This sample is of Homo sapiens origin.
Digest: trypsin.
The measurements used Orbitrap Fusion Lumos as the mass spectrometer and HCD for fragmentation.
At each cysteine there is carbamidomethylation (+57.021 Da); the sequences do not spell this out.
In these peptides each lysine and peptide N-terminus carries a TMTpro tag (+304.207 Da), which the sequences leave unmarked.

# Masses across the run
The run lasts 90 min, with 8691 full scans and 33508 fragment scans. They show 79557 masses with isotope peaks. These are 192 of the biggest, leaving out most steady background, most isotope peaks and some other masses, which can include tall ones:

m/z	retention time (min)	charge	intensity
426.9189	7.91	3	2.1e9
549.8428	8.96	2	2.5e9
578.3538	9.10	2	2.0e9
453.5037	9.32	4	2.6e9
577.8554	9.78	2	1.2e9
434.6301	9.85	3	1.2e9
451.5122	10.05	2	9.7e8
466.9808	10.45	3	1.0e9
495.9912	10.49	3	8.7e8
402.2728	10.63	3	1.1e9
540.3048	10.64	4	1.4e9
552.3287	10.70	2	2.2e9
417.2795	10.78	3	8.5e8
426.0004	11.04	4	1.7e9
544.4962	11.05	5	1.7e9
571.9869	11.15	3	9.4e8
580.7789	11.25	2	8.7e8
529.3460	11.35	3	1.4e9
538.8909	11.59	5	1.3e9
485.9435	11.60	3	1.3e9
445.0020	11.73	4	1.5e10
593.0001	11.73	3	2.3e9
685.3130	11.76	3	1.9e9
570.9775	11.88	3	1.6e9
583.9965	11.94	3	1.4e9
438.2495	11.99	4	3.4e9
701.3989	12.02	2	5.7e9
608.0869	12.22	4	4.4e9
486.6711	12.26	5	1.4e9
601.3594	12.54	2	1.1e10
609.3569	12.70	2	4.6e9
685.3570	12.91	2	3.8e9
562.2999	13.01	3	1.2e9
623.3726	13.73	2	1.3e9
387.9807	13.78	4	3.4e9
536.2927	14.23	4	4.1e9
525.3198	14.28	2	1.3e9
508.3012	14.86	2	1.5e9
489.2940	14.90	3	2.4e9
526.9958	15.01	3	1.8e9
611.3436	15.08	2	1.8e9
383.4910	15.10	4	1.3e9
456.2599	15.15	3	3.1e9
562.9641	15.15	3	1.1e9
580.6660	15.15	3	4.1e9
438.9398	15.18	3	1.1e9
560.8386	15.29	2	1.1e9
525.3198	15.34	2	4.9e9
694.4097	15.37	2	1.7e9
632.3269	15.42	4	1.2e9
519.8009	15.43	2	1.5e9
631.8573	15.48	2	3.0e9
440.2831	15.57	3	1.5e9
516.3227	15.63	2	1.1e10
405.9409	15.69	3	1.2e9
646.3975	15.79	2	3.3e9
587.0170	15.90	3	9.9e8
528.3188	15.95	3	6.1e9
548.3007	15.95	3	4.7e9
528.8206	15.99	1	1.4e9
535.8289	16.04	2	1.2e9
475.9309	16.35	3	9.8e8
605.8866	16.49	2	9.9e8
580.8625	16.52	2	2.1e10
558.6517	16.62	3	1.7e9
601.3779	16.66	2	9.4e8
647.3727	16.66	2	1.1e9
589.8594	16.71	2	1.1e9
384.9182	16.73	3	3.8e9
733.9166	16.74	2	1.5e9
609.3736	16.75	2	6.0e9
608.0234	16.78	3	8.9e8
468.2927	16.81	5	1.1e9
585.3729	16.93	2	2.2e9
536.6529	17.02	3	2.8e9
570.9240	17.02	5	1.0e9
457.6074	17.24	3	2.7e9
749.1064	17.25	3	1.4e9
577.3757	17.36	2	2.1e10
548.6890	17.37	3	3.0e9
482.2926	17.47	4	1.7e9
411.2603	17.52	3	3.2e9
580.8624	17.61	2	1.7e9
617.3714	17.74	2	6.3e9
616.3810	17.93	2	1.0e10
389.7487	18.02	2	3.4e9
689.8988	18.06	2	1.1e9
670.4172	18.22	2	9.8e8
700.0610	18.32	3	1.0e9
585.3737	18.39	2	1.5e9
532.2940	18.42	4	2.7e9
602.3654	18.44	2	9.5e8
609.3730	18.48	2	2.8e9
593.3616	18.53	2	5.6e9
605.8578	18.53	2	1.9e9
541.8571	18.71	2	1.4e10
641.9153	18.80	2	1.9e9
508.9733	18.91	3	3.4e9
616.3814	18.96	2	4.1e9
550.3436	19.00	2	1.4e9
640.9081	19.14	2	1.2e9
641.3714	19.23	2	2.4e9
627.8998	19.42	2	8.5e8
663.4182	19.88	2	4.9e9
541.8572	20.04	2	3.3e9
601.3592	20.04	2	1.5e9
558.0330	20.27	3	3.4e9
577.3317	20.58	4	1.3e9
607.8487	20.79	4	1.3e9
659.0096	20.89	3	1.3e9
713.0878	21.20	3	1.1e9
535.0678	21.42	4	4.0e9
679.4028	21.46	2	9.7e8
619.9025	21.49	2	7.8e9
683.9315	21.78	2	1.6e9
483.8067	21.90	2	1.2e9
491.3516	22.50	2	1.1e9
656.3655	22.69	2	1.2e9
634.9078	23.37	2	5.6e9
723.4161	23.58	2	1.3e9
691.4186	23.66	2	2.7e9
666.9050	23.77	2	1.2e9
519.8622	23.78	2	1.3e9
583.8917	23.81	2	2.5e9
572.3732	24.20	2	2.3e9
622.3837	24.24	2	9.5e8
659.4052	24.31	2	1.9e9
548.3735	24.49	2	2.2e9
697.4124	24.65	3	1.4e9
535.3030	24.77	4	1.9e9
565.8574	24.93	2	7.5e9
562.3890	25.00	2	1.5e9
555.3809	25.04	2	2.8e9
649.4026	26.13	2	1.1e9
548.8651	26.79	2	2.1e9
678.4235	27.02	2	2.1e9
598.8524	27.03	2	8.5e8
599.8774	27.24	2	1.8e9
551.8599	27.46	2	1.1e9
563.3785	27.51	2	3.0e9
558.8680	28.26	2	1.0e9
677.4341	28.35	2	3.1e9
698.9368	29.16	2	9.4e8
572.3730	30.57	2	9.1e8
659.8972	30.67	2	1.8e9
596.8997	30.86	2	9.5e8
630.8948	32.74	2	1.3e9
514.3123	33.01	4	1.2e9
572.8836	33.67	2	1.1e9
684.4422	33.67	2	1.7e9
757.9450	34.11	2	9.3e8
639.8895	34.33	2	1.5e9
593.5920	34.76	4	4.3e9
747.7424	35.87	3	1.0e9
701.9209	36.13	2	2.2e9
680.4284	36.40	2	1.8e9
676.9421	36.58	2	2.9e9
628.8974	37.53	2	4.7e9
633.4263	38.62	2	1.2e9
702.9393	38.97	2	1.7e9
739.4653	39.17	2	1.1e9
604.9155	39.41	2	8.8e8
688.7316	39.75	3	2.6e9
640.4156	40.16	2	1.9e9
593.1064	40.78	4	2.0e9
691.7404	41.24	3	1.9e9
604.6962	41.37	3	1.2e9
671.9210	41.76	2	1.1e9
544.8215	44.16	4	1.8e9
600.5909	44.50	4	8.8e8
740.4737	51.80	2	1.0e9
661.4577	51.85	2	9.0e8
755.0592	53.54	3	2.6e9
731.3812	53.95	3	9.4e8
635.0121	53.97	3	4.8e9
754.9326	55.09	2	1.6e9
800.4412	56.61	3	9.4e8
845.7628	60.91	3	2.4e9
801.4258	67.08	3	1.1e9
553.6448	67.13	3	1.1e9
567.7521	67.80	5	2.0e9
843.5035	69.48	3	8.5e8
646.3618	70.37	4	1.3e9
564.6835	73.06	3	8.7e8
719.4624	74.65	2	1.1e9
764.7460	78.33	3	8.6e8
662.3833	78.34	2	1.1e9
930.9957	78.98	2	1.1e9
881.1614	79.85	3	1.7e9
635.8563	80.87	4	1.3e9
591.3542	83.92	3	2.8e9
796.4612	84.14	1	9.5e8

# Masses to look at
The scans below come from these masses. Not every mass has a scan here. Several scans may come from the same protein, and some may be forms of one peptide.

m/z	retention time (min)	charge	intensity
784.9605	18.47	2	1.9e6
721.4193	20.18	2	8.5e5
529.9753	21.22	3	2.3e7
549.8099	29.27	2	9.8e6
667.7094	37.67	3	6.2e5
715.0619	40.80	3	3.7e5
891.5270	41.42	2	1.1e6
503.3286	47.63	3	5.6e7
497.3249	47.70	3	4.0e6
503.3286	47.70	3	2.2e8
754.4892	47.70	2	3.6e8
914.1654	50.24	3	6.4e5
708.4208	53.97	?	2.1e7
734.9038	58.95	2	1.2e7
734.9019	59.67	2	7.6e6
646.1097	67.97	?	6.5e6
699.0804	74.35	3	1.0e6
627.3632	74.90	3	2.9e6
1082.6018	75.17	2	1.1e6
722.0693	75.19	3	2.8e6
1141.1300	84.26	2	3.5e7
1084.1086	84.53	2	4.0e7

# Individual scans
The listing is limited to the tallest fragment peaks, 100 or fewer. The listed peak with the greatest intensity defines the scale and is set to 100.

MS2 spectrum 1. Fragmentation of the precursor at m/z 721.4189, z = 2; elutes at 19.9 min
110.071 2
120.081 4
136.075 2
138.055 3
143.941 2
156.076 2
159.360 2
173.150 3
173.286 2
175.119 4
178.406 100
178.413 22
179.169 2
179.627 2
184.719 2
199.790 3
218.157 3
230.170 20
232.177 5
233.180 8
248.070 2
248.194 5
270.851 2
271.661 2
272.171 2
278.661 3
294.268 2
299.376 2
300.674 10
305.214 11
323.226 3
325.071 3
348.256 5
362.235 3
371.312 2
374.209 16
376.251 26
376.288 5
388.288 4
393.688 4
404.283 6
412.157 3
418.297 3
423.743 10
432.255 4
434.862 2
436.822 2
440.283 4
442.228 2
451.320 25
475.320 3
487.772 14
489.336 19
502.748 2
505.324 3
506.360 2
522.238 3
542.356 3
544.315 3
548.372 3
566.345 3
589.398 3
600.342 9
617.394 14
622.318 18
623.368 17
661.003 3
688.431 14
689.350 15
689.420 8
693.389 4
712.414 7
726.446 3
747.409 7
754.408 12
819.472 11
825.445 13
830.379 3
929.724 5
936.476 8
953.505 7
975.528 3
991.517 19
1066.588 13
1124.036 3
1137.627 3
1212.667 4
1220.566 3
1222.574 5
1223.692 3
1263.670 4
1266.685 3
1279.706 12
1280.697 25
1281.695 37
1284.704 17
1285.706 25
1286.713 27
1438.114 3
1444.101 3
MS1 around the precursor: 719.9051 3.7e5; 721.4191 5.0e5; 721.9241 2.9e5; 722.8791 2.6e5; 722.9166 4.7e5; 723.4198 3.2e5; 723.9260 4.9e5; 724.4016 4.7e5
Putative peptide: AIQAMGDK (99%)
Fragment matches: 305.214 cleaved tag, 348.256 a1, 376.251 b1, 451.320 y1, 489.336 b2, 566.345 y2, 589.398 a3, 617.394 b3, 623.368 y3, 688.431 b4, 712.414 prec-H2O++, 754.408 y4, 819.472 b5, 825.445 y5, 936.476 y6-NH3, 953.505 y6, 991.517 b7, 1066.588 y7

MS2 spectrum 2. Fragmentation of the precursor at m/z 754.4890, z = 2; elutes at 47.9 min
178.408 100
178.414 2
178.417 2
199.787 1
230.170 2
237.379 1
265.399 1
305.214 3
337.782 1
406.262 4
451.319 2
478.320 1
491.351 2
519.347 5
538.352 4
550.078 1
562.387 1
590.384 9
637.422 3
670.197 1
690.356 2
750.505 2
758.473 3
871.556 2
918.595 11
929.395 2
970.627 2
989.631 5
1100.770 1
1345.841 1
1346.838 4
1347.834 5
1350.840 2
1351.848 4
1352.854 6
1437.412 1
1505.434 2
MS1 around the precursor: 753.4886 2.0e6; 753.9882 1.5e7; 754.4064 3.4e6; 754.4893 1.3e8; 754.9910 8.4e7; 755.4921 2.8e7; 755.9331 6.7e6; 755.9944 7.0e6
Putative peptide: TIAPALVSK (99%)
Fragment matches: 305.214 cleaved tag, 406.262 b1, 451.319 y1, 491.351 a2, 519.347 b2, 538.352 y2, 562.387 a3, 590.384 b3, 637.422 y3, 750.505 y4, 758.473 b5, 871.556 b6, 918.595 y6, 970.627 b7, 989.631 y7

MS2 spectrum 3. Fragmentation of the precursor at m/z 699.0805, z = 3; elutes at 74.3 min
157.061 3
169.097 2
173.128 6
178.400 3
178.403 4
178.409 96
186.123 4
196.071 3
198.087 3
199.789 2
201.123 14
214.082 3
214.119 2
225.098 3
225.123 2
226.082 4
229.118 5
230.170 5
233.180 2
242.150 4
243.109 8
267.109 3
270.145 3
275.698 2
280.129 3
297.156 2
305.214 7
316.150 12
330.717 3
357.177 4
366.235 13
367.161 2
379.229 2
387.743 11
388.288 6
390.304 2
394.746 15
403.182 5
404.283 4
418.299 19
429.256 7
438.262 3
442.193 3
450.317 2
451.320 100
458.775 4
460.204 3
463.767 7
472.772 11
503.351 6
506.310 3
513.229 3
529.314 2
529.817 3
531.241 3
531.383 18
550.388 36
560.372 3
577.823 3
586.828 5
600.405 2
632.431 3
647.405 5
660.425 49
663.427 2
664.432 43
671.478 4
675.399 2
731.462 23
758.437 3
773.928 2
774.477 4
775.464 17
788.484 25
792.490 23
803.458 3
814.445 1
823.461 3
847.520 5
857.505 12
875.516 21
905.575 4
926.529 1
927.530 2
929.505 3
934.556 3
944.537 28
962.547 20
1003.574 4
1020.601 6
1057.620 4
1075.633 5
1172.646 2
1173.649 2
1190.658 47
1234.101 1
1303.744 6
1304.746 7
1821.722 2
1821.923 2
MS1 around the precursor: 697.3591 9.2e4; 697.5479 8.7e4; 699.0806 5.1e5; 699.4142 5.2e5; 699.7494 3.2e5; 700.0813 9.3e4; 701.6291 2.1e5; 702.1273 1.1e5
Putative peptide: LLEAGSSLDIQNVK (99%)
Fragment matches: 173.128 internal-SL-CO, 186.123 internal-NV-CO, 201.123 internal-SL, 214.119 internal-NV, 229.118 internal-LD, 242.150 internal-IQ, 243.109 internal-QN, 275.698 y2++, 305.214 cleaved tag, 316.150 internal-SLD, 357.177 internal-DIQ, 390.304 a1, 403.182 internal-SSLD, 418.299 b1, 451.320 y1, 531.383 b2, 550.388 y2, 632.431 a3, 647.405 y3-NH3, 660.425 b3, 664.432 y3, 731.462 b4, 773.928 y12-H2O++, 774.477 y4-H2O, 775.464 y4-NH3, 788.484 b5, 792.490 y4, 847.520 a6, 857.505 b6-H2O, 875.516 b6, 905.575 y5, 934.556 a7, 944.537 b7-H2O, 962.547 b7, 1003.574 y6-NH3, 1020.601 y6, 1057.620 b8-H2O, 1075.633 b8, 1172.646 b9-H2O, 1173.649 b9-H2O iso1, 1190.658 b9, 1303.744 b10, 1304.746 b10 iso1

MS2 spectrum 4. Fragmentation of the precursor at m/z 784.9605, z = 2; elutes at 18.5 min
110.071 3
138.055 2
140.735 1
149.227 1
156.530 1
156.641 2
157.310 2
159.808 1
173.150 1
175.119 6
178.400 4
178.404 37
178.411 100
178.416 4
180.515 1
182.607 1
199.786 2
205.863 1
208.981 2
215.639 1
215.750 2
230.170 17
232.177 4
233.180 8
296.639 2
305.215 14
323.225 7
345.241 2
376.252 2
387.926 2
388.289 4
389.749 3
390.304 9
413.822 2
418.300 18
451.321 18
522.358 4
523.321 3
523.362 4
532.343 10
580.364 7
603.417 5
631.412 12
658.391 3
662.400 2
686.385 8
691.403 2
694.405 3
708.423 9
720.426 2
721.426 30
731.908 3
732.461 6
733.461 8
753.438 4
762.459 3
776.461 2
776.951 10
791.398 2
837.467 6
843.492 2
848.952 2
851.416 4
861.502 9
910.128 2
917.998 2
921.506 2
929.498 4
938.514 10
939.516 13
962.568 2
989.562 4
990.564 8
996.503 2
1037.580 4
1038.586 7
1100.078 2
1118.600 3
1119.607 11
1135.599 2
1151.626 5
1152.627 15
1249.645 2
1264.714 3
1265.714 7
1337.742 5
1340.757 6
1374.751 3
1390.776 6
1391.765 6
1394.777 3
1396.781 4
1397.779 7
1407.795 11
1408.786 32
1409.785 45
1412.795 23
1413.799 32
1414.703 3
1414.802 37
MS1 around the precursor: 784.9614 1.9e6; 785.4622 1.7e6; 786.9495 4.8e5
Putative peptide: LNVTEQEK (99%)
Fragment matches: 305.215 cleaved tag, 390.304 a1, 418.300 b1, 451.321 y1, 532.343 b2, 580.364 y2, 603.417 a3, 631.412 b3, 691.403 y3-NH3, 708.423 y3, 732.461 b4, 837.467 y4, 843.492 b5-H2O, 861.502 b5, 938.514 y5, 989.562 b6, 1037.580 y6, 1118.600 b7, 1151.626 y7

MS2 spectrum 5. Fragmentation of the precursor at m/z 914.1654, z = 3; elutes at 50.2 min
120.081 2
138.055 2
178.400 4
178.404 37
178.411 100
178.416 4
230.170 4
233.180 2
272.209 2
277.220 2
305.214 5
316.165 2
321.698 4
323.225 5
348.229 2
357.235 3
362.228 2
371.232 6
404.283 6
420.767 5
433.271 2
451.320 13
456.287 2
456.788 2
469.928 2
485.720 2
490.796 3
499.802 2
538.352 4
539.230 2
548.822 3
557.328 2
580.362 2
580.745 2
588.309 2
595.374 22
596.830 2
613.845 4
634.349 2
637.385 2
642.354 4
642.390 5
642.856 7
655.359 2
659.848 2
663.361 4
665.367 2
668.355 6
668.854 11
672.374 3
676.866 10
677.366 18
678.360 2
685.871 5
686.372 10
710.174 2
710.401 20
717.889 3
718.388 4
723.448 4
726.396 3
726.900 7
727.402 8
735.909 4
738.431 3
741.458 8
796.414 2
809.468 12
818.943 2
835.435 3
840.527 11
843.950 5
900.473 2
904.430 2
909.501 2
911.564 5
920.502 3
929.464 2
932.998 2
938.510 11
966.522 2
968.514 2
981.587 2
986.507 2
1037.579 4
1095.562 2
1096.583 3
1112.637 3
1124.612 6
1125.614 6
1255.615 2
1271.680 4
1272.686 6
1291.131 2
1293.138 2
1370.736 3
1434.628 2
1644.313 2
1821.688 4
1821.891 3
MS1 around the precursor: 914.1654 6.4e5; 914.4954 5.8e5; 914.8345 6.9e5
Putative peptide: VHTVVASNNGSVFSVEVDGSK (99%)
Fragment matches: 120.081 imm. F, 305.214 cleaved tag, 321.698 b3++, 362.228 b4-H2O++, 371.232 b4++, 404.283 b1, 420.767 b5++, 451.320 y1, 456.287 b6++, 456.788 b6++ iso1, 490.796 b7-H2O++, 499.802 b7++, 538.352 y2, 595.374 y3, 613.845 b9++, 642.354 b10++, 642.390 b3, 676.866 b11-H2O++, 685.871 b11++, 710.401 y4, 723.448 b4-H2O, 726.396 b12-H2O++, 741.458 b4, 809.468 y5, 840.527 b5, 843.950 b14-NH3++, 911.564 b6, 920.502 y6-H2O, 938.510 y6, 1037.579 y7, 1112.637 b8, 1124.612 y8, 1125.614 y8 iso1, 1271.680 y9, 1272.686 y9 iso1, 1370.736 b11

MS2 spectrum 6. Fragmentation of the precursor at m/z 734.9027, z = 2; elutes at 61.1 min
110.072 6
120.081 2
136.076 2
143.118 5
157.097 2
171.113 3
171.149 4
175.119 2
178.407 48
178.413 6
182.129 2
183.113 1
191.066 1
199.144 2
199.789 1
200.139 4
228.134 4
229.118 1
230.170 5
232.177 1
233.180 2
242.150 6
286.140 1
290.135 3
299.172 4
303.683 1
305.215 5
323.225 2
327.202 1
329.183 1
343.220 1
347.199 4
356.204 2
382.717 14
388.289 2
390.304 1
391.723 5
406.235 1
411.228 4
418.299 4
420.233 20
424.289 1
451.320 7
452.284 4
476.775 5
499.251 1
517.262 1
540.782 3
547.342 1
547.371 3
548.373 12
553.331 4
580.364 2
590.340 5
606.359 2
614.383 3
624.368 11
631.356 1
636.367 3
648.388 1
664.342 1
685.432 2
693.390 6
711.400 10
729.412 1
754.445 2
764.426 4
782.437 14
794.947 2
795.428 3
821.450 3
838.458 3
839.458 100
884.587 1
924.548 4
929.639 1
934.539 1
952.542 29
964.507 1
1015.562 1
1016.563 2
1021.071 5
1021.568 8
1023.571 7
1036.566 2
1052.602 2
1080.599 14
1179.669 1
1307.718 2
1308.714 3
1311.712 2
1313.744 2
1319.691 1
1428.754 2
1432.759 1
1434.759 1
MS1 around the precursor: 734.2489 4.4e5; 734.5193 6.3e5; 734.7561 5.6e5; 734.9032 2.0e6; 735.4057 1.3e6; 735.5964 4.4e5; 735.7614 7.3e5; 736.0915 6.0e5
Putative peptide: FTASAGIQVVGD (99%)
Fragment matches: 120.081 imm. F, 143.118 internal-GI-CO, 157.097 internal-VG, 171.113 internal-GI, 171.149 internal-VV-CO, 191.066 y2, 199.144 internal-VV, 200.139 internal-QV-CO, 228.134 internal-QV, 242.150 internal-IQ, 290.135 y3, 299.172 internal-GIQ, 305.215 cleaved tag, 327.202 internal-QVV, 329.183 internal-SAGI, 424.289 a1, 452.284 b1, 499.251 y5-H2O, 517.262 y5, 553.331 b2, 606.359 b3-H2O, 624.368 b3, 693.390 b4-H2O, 711.400 b4, 754.445 a5, 764.426 b5-H2O, 782.437 b5, 821.450 b6-H2O, 839.458 b6, 924.548 a7, 934.539 b7-H2O, 952.542 b7, 1052.602 a8, 1080.599 b8, 1179.669 b9

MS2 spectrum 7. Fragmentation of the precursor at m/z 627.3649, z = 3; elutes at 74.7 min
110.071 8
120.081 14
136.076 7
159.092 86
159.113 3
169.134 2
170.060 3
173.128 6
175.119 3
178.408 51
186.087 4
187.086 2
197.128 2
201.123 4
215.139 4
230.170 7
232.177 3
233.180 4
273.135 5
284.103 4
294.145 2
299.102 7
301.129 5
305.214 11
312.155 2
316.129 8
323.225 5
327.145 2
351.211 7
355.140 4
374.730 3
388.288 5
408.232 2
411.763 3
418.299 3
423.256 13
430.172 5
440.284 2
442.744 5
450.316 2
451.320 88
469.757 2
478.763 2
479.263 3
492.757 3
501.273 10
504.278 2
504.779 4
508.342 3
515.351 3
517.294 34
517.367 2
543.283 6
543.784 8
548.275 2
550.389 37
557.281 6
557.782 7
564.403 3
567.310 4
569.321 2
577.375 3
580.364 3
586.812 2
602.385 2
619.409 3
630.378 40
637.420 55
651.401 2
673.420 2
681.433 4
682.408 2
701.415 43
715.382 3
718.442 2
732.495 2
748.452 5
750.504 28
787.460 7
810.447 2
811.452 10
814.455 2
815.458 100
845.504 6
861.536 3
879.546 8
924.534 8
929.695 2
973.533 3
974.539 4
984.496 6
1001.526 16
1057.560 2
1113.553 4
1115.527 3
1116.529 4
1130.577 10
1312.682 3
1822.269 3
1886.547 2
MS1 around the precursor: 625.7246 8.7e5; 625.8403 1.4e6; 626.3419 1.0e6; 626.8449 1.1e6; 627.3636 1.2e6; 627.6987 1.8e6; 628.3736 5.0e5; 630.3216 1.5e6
Putative peptide: PDIANWELSVK (99%)
Fragment matches: 159.092 imm. W, 173.128 internal-LS-CO, 186.087 internal-AN, 201.123 internal-LS, 273.135 internal-NW-CO, 301.129 internal-NW, 305.214 cleaved tag, 316.129 internal-WE, 430.172 internal-NWE, 451.320 y1, 517.294 b2, 550.389 y2, 602.385 a3, 619.409 y3-H2O, 630.378 b3, 637.420 y3, 673.420 a4, 701.415 b4, 732.495 y4-H2O, 750.504 y4, 787.460 a5, 815.458 b5, 861.536 y5-H2O, 879.546 y5, 1113.553 b7-NH3, 1130.577 b7, 1312.682 b9-H2O

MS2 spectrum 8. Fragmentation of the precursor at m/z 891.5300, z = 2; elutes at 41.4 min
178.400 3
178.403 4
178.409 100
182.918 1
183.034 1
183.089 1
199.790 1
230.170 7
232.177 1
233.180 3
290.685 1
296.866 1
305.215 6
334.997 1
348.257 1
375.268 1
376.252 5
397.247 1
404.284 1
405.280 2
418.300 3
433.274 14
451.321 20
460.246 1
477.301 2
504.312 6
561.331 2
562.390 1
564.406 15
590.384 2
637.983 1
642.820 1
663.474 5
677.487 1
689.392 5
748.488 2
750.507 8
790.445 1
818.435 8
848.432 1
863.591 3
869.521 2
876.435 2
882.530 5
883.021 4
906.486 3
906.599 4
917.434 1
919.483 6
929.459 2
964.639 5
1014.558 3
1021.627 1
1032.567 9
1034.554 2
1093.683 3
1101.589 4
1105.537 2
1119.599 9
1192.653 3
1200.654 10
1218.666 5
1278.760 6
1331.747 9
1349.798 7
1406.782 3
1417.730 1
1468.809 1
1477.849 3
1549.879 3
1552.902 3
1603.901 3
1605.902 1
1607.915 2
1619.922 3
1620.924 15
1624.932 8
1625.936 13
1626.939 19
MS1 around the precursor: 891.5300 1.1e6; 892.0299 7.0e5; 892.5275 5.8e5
Putative peptide: QAGQETLSVLK (90%)
Fragment matches: 305.215 cleaved tag, 405.280 a1, 433.274 b1, 451.321 y1, 504.312 b2, 561.331 b3, 564.406 y2, 663.474 y3, 689.392 b4, 750.507 y4, 790.445 a5, 818.435 b5, 863.591 y5, 882.530 prec-H2O++, 883.021 prec-NH3++, 919.483 b6, 964.639 y6, 1014.558 b7-H2O, 1032.567 b7, 1093.683 y7, 1101.589 b8-H2O, 1119.599 b8, 1200.654 b9-H2O, 1218.666 b9, 1278.760 y9, 1331.747 b10, 1349.798 y10

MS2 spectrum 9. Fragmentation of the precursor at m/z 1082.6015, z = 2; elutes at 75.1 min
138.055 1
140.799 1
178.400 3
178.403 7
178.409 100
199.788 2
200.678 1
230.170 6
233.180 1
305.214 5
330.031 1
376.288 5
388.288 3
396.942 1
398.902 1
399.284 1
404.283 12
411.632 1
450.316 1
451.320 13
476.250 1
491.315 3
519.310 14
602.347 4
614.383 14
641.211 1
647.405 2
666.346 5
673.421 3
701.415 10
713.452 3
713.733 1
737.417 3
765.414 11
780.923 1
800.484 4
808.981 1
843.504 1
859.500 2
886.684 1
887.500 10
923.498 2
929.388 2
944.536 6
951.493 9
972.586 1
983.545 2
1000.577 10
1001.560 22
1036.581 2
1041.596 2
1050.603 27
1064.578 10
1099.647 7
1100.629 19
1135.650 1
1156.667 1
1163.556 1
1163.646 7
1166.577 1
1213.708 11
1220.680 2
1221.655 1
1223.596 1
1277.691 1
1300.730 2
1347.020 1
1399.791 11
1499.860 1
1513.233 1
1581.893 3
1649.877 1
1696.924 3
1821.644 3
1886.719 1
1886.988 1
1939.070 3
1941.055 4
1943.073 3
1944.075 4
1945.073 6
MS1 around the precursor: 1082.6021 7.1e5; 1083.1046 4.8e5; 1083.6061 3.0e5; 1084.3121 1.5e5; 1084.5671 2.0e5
Putative peptide: VDM[Oxidation]VWIVGGSSVYK (99%)
Fragment matches: 305.214 cleaved tag, 376.288 a1, 404.283 b1, 451.320 y1, 491.315 a2, 519.310 b2, 602.347 b3-CH4SO, 614.383 y2, 666.346 b3, 701.415 b4-CH4SO, 713.452 y3, 737.417 a4, 765.414 b4, 800.484 y4, 887.500 b5-CH4SO, 923.498 a5, 944.536 y6, 951.493 b5, 983.545 y7-H2O, 1000.577 b6-CH4SO, 1001.560 y7, 1036.581 a6, 1050.603 prec-CH4SO++, 1064.578 b6, 1099.647 b7-CH4SO, 1100.629 y8, 1135.650 a7, 1156.667 b8-CH4SO, 1163.646 b7, 1213.708 y9, 1277.691 b9, 1300.730 b10-CH4SO, 1399.791 y10, 1581.893 y12-CH4SO, 1649.877 b13-CH4SO, 1696.924 y13-CH4SO

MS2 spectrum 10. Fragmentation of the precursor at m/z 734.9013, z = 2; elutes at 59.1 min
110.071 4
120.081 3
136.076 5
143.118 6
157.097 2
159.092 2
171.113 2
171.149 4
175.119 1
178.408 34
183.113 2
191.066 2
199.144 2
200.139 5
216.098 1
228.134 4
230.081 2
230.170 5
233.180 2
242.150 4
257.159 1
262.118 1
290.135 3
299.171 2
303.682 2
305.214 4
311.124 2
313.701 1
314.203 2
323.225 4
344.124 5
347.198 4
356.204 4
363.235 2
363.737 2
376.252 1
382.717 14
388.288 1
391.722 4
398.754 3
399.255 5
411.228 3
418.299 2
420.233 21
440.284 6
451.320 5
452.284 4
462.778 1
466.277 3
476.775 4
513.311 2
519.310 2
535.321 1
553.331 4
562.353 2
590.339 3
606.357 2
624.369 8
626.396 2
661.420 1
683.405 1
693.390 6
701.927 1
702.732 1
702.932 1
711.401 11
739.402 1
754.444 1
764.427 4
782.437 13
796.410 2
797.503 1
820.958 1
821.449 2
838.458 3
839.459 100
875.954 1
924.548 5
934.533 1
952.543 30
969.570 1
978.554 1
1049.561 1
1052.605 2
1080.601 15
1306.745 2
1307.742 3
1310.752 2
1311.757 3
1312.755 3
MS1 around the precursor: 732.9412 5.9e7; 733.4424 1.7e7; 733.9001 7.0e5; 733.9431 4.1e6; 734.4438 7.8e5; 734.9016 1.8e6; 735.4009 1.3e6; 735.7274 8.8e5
The same precursor as scan 6, but 2 min earlier. The peaks in common include that scan's b3, b4, b5, b6, b7, b8, y2 and y3.
Putative peptide: FTASAGIQVVGD (99%)
Fragment matches: 120.081 imm. F, 143.118 internal-GI-CO, 157.097 internal-VG, 171.113 internal-GI, 171.149 internal-VV-CO, 191.066 y2, 199.144 internal-VV, 200.139 internal-QV-CO, 216.098 internal-SAG, 228.134 internal-QV, 242.150 internal-IQ, 290.135 y3, 299.171 internal-GIQ, 305.214 cleaved tag, 440.284 internal-IQVV, 452.284 b1, 535.321 b2-H2O, 553.331 b2, 606.357 b3-H2O, 624.369 b3, 683.405 a4, 693.390 b4-H2O, 711.401 b4, 754.444 a5, 764.427 b5-H2O, 782.437 b5, 821.449 b6-H2O, 839.459 b6, 924.548 a7, 934.533 b7-H2O, 952.543 b7, 1052.605 a8, 1080.601 b8

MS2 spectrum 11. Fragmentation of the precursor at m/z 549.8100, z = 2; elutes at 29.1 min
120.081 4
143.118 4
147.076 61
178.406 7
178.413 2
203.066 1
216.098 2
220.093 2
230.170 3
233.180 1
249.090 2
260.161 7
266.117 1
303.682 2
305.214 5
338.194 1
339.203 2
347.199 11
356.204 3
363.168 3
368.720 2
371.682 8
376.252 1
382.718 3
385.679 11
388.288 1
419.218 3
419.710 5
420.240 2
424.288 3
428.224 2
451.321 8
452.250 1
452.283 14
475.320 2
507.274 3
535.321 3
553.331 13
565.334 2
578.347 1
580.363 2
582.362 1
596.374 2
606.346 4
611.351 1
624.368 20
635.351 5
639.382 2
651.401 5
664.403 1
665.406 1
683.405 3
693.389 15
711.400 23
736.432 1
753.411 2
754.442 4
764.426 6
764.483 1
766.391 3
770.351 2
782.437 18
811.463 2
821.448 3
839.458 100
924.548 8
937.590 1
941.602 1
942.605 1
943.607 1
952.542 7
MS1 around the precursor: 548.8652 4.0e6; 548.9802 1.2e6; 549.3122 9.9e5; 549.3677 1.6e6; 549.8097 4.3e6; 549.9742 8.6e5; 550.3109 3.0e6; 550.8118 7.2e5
Against scan 10, the neutral mass is about 370.18 Da lighter. Shared peaks include that scan's b1, b2, b3, b4, b5, b6 and b7.
Putative peptide: FTASAGIQ (99%)
Fragment matches: 120.081 imm. F, 147.076 y1, 216.098 internal-SAG, 260.161 y2, 305.214 cleaved tag, 424.288 a1, 452.283 b1, 535.321 b2-H2O, 553.331 b2, 596.374 a3, 624.368 b3, 683.405 a4, 693.389 b4-H2O, 711.400 b4, 754.442 a5, 764.426 b5-H2O, 782.437 b5, 811.463 a6, 821.448 b6-H2O, 839.458 b6, 924.548 a7, 952.542 b7

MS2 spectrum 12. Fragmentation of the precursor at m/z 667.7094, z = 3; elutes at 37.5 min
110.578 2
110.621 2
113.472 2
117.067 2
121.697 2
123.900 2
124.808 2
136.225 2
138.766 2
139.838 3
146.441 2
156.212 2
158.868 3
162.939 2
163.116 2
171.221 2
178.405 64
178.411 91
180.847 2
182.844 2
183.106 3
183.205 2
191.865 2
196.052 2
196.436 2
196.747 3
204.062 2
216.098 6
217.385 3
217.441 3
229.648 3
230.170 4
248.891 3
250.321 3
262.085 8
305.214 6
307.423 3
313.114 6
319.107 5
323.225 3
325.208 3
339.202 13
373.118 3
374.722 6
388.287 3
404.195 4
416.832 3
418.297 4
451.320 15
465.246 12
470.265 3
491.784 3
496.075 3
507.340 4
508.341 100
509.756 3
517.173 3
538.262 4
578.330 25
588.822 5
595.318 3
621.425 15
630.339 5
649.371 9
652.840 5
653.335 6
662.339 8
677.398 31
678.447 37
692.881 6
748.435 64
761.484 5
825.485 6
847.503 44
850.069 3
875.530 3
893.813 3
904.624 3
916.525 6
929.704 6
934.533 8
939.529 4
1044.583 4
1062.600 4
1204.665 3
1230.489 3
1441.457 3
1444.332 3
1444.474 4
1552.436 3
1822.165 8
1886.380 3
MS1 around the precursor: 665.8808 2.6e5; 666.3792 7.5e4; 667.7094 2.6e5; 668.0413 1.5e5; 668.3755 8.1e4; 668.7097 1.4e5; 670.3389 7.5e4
Putative peptide: CIVAVSQNM[Oxidation]GIGK (99%)
Fragment matches: 216.098 internal-SQ, 262.085 internal-NM[Oxidation], 305.214 cleaved tag, 319.107 internal-NM[Oxidation]G, 451.320 y1, 465.246 b1, 470.265 y6++, 508.341 y2, 578.330 b2, 621.425 y3, 677.398 b3, 678.447 y4, 748.435 b4, 761.484 y5-CH4SO, 825.485 y5, 847.503 b5, 875.530 y6-CH4SO, 916.525 b6-H2O, 934.533 b6, 939.529 y6, 1044.583 b7-H2O, 1062.600 b7

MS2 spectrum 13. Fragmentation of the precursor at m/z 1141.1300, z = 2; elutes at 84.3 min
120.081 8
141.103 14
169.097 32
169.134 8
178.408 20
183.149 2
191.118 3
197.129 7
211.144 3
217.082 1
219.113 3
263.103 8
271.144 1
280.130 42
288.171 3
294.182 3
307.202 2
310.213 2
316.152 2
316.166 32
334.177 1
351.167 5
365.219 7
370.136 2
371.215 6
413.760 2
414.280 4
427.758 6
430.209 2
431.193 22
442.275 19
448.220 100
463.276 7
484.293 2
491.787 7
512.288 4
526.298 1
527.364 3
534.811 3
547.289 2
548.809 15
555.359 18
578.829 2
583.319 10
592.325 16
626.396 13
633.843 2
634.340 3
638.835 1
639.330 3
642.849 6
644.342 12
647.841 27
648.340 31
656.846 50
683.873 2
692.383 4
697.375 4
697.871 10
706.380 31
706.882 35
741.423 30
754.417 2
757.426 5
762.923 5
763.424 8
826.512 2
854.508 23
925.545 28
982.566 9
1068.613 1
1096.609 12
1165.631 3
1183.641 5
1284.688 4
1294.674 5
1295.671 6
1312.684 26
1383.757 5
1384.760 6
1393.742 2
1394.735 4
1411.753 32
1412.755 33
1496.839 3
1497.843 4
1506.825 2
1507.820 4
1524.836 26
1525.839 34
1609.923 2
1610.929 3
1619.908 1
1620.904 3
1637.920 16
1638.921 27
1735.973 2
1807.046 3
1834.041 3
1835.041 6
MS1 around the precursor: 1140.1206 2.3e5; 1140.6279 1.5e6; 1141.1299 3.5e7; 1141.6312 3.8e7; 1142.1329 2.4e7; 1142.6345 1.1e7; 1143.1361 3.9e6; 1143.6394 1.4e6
Putative peptide: HIADLAGNSEVILPVPAFN (99%)
Fragment matches: 120.081 imm. F, 141.103 internal-PA-CO, 169.097 internal-PA, 169.134 internal-PV-CO, 183.149 internal-LP-CO, 191.118 internal-AF-CO, 197.129 internal-PV, 211.144 internal-LP, 217.082 internal-SE, 219.113 internal-AF, 263.103 y2-NH3, 280.130 y2, 294.182 internal-PVP, 310.213 internal-LPV, 316.152 internal-SEV, 316.166 internal-PAF, 351.167 y3, 365.219 internal-PVPA, 414.280 a1, 430.209 y4-H2O, 431.193 y4-NH3, 442.275 b1, 448.220 y4, 512.288 internal-PVPAF, 527.364 a2, 547.289 y5, 555.359 b2, 583.319 b9-H2O++, 592.325 b9++, 626.396 b3, 644.342 y6, 647.841 b10-H2O++, 648.340 b10-H2O++ iso1, 656.846 b10++, 697.375 b11-H2O++, 697.871 b11-NH3++, 706.380 b11++, 706.882 b11++ iso1, 741.423 b4, 757.426 y7, 762.923 b12++, 763.424 b12++ iso1, 826.512 a5, 854.508 b5, 925.545 b6, 982.566 b7, 1068.613 a8, 1096.609 b8, 1165.631 b9-H2O, 1183.641 b9, 1284.688 a10, 1294.674 b10-H2O, 1295.671 b10-H2O iso1, 1312.684 b10, 1383.757 a11, 1384.760 a11 iso1, 1393.742 b11-H2O, 1394.735 b11-NH3, 1411.753 b11, 1412.755 b11 iso1, 1496.839 a12, 1497.843 a12 iso1, 1506.825 b12-H2O, 1507.820 b12-NH3, 1524.836 b12, 1525.839 b12 iso1, 1609.923 a13, 1610.929 a13 iso1, 1619.908 b13-H2O, 1620.904 b13-NH3, 1637.920 b13, 1638.921 b13 iso1, 1834.041 b15

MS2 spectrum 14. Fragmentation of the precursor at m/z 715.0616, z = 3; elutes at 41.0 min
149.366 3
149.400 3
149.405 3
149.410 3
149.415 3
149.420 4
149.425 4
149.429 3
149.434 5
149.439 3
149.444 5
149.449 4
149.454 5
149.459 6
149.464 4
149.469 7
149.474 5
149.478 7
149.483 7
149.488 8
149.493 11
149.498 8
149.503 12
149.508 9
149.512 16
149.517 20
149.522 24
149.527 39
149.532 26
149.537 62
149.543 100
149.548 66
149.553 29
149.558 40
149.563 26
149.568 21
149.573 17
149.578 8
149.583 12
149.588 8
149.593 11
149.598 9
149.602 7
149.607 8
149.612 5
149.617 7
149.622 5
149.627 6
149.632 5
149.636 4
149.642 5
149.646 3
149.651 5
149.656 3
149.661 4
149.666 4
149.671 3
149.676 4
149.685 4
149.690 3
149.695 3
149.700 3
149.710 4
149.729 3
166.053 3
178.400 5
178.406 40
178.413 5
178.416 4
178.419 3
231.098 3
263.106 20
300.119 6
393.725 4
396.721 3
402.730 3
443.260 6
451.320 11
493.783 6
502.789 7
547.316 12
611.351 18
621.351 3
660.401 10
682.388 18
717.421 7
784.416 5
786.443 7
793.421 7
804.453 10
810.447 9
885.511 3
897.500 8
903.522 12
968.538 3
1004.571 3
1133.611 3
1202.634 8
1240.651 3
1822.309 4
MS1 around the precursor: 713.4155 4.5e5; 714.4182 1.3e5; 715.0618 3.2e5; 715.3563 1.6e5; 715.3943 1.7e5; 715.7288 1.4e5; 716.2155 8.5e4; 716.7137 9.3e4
Putative peptide: NQIGSVTESLQACK (65%); NQIGSVTESIQACK (25%)
Mass alone cannot separate the I and L versions.
Fragment matches (first sequence): 451.320 y1, 547.316 b2, 611.351 y2, 660.401 b3, 682.388 y3, 717.421 b4, 786.443 b5-H2O, 793.421 y4-NH3, 804.453 b5, 810.447 y4, 885.511 b6-H2O, 903.522 b6, 1004.571 b7, 1133.611 b8, 1202.634 b9-H2O, 1240.651 y8

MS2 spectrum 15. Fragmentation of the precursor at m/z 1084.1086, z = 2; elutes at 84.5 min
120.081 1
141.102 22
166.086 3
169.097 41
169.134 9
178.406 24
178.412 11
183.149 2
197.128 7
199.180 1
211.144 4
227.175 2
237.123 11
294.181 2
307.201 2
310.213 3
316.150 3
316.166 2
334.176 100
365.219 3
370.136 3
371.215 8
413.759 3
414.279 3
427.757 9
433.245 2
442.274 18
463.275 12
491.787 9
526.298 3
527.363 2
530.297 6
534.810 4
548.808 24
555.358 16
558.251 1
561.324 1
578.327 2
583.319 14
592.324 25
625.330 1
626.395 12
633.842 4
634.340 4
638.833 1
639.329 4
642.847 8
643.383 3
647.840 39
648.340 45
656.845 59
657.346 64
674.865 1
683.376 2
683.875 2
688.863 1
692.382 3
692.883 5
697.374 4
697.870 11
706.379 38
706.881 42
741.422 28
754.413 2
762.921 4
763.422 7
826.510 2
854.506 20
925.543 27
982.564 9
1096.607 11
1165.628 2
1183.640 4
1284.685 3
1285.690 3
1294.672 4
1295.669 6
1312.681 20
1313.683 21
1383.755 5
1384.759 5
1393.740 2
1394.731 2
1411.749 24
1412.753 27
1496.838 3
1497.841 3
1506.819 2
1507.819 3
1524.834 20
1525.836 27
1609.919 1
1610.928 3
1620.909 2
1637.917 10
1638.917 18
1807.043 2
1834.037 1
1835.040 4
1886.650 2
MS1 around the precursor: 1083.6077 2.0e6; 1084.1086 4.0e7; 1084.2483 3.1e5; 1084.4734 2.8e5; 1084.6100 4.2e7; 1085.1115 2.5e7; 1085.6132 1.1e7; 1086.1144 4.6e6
Against scan 13, the neutral mass is about 114.04 Da lighter. Shared peaks include that scan's b10, b10++, b11, b11++, b12, b12++, b13 and b15. Shifted by that mass: scan 13's y2 to 166.086 (y1 here), y3 to 237.123 (y2 here), y4 to 334.176 (y3 here), y5 to 433.245 (y4 here), y6 to 530.297 (y5 here).
Putative peptide: HIADLAGNSEVILPVPAF (99%)
Fragment matches: 120.081 imm. F, 141.102 internal-PA-CO, 166.086 y1, 169.097 internal-PA, 169.134 internal-PV-CO, 183.149 internal-LP-CO, 197.128 internal-PV, 199.180 internal-IL-CO, 211.144 internal-LP, 227.175 internal-IL, 237.123 y2, 294.181 internal-PVP, 310.213 internal-LPV, 316.150 internal-SEV, 316.166 y3-H2O, 334.176 y3, 365.219 internal-PVPA, 414.279 a1, 433.245 y4, 442.274 b1, 527.363 a2, 530.297 y5, 555.358 b2, 583.319 b9-H2O++, 592.324 b9++, 626.395 b3, 643.383 y6, 647.840 b10-H2O++, 648.340 b10-H2O++ iso1, 656.845 b10++, 657.346 b10++ iso1, 697.374 b11-H2O++, 697.870 b11-NH3++, 706.379 b11++, 706.881 b11++ iso1, 741.422 b4, 754.413 b12-NH3++, 762.921 b12++, 826.510 a5, 854.506 b5, 925.543 b6, 982.564 b7, 1096.607 b8, 1165.628 b9-H2O, 1183.640 b9, 1284.685 a10, 1285.690 a10 iso1, 1294.672 b10-H2O, 1295.669 b10-H2O iso1, 1312.681 b10, 1313.683 b10 iso1, 1383.755 a11, 1384.759 a11 iso1, 1393.740 b11-H2O, 1394.731 b11-NH3, 1411.749 b11, 1412.753 b11 iso1, 1496.838 a12, 1497.841 a12 iso1, 1506.819 b12-H2O, 1507.819 b12-NH3, 1524.834 b12, 1525.836 b12 iso1, 1609.919 a13, 1637.917 b13, 1638.917 b13 iso1, 1834.037 b15

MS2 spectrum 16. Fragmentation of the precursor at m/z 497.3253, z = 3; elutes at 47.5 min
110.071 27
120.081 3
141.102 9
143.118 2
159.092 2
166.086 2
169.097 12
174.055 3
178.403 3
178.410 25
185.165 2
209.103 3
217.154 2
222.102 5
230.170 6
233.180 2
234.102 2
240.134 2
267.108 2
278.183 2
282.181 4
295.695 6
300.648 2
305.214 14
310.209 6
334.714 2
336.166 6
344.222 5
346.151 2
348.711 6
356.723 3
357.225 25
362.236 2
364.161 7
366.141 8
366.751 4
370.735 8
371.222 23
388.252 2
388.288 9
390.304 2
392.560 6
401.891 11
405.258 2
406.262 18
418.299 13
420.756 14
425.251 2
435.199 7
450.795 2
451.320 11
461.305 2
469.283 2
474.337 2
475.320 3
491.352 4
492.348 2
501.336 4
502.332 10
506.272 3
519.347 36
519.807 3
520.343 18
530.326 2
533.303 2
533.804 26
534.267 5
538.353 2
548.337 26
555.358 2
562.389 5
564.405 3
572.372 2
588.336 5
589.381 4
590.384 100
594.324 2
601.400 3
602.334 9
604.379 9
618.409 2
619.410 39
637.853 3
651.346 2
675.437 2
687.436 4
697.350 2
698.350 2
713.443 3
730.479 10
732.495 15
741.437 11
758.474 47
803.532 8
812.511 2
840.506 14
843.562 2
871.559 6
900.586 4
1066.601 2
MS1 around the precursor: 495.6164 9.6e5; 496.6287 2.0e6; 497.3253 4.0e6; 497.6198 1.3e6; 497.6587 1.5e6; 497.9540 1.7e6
Relative to scan 2, this peptide measures about 18.01 Da lighter. Shared peaks include scan 2's b1, b2, b3, b5, b6 and y1. Shifted by that mass: scan 2's y2 to 520.343, y3 to 619.410, y4 to 732.495, y6 to 900.586.
Putative peptide: TIAPALVS[Dehydrated]K (90%)
Fragment matches: 141.102 internal-AP-CO, 169.097 internal-AP, 240.134 internal-APA, 282.181 internal-IAP, 305.214 cleaved tag, 310.209 y3++, 366.751 y4++, 406.262 b1, 450.795 y6++, 451.320 y1, 491.352 a2, 501.336 b2-H2O, 502.332 y2-H2O, 519.347 b2, 520.343 y2, 562.389 a3, 572.372 b3-H2O, 590.384 b3, 601.400 y3-H2O, 619.410 y3, 687.436 b4, 730.479 a5, 732.495 y4, 758.474 b5, 803.532 y5, 843.562 a6, 871.559 b6, 900.586 y6

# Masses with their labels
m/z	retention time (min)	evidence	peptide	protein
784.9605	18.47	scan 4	LNVTEQEK	ENO1
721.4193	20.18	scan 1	AIQAMGDK	PCCA
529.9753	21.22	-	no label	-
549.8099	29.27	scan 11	FTASAGIQ	ENO1
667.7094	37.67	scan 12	CIVAVSQNM[Oxidation]GIGK	DHFR (or a close relative)
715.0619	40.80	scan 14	NQIGSVTESLQACK (I or L uncertain)	ENO1 (or a close relative)
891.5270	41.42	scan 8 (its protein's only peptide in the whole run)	QAGQETLSVLK	HEMK2 (rests on one peptide)
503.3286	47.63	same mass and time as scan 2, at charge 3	TIAPALVSK	ENO1
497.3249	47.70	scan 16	TIAPALVS[Dehydrated]K	ENO1
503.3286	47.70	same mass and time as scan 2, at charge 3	TIAPALVSK	ENO1
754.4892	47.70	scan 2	TIAPALVSK	ENO1
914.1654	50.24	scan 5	VHTVVASNNGSVFSVEVDGSK	PCCA
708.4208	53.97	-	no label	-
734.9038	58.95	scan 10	FTASAGIQVVGD	ENO1
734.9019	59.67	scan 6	FTASAGIQVVGD	ENO1
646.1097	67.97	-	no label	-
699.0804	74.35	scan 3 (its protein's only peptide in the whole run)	LLEAGSSLDIQNVK	ZDHHC13 (rests on one peptide)
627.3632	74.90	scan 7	PDIANWELSVK	PCCA
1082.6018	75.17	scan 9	VDM[Oxidation]VWIVGGSSVYK	DHFR
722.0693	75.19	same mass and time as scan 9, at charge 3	VDM[Oxidation]VWIVGGSSVYK	DHFR
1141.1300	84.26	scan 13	HIADLAGNSEVILPVPAFN	ENO1
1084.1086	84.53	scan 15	HIADLAGNSEVILPVPAF	ENO1

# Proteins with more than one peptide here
- Scans 1, 5 and 7: 3 peptides of Propionyl-CoA carboxylase alpha chain, mitochondrial (PCCA, P05165). These scans cover residues 170-177, 554-564 and 569-589 of its 728 residues.
- Scans 2, 4, 6, 10, 11, 13, 14, 15 and 16: 7 peptides of Alpha-enolase (ENO1, P06733). These scans cover residues 72-80, 82-89, 133-151, 307-318 and 345-358 of its 434 residues. 1 of the peptides could also come from a close relative.
- Scans 9 and 12: 2 peptides of Dihydrofolate reductase (DHFR, P00374). These scans cover residues 7-19 and 110-123 of its 187 residues. 1 of the peptides could also come from a close relative.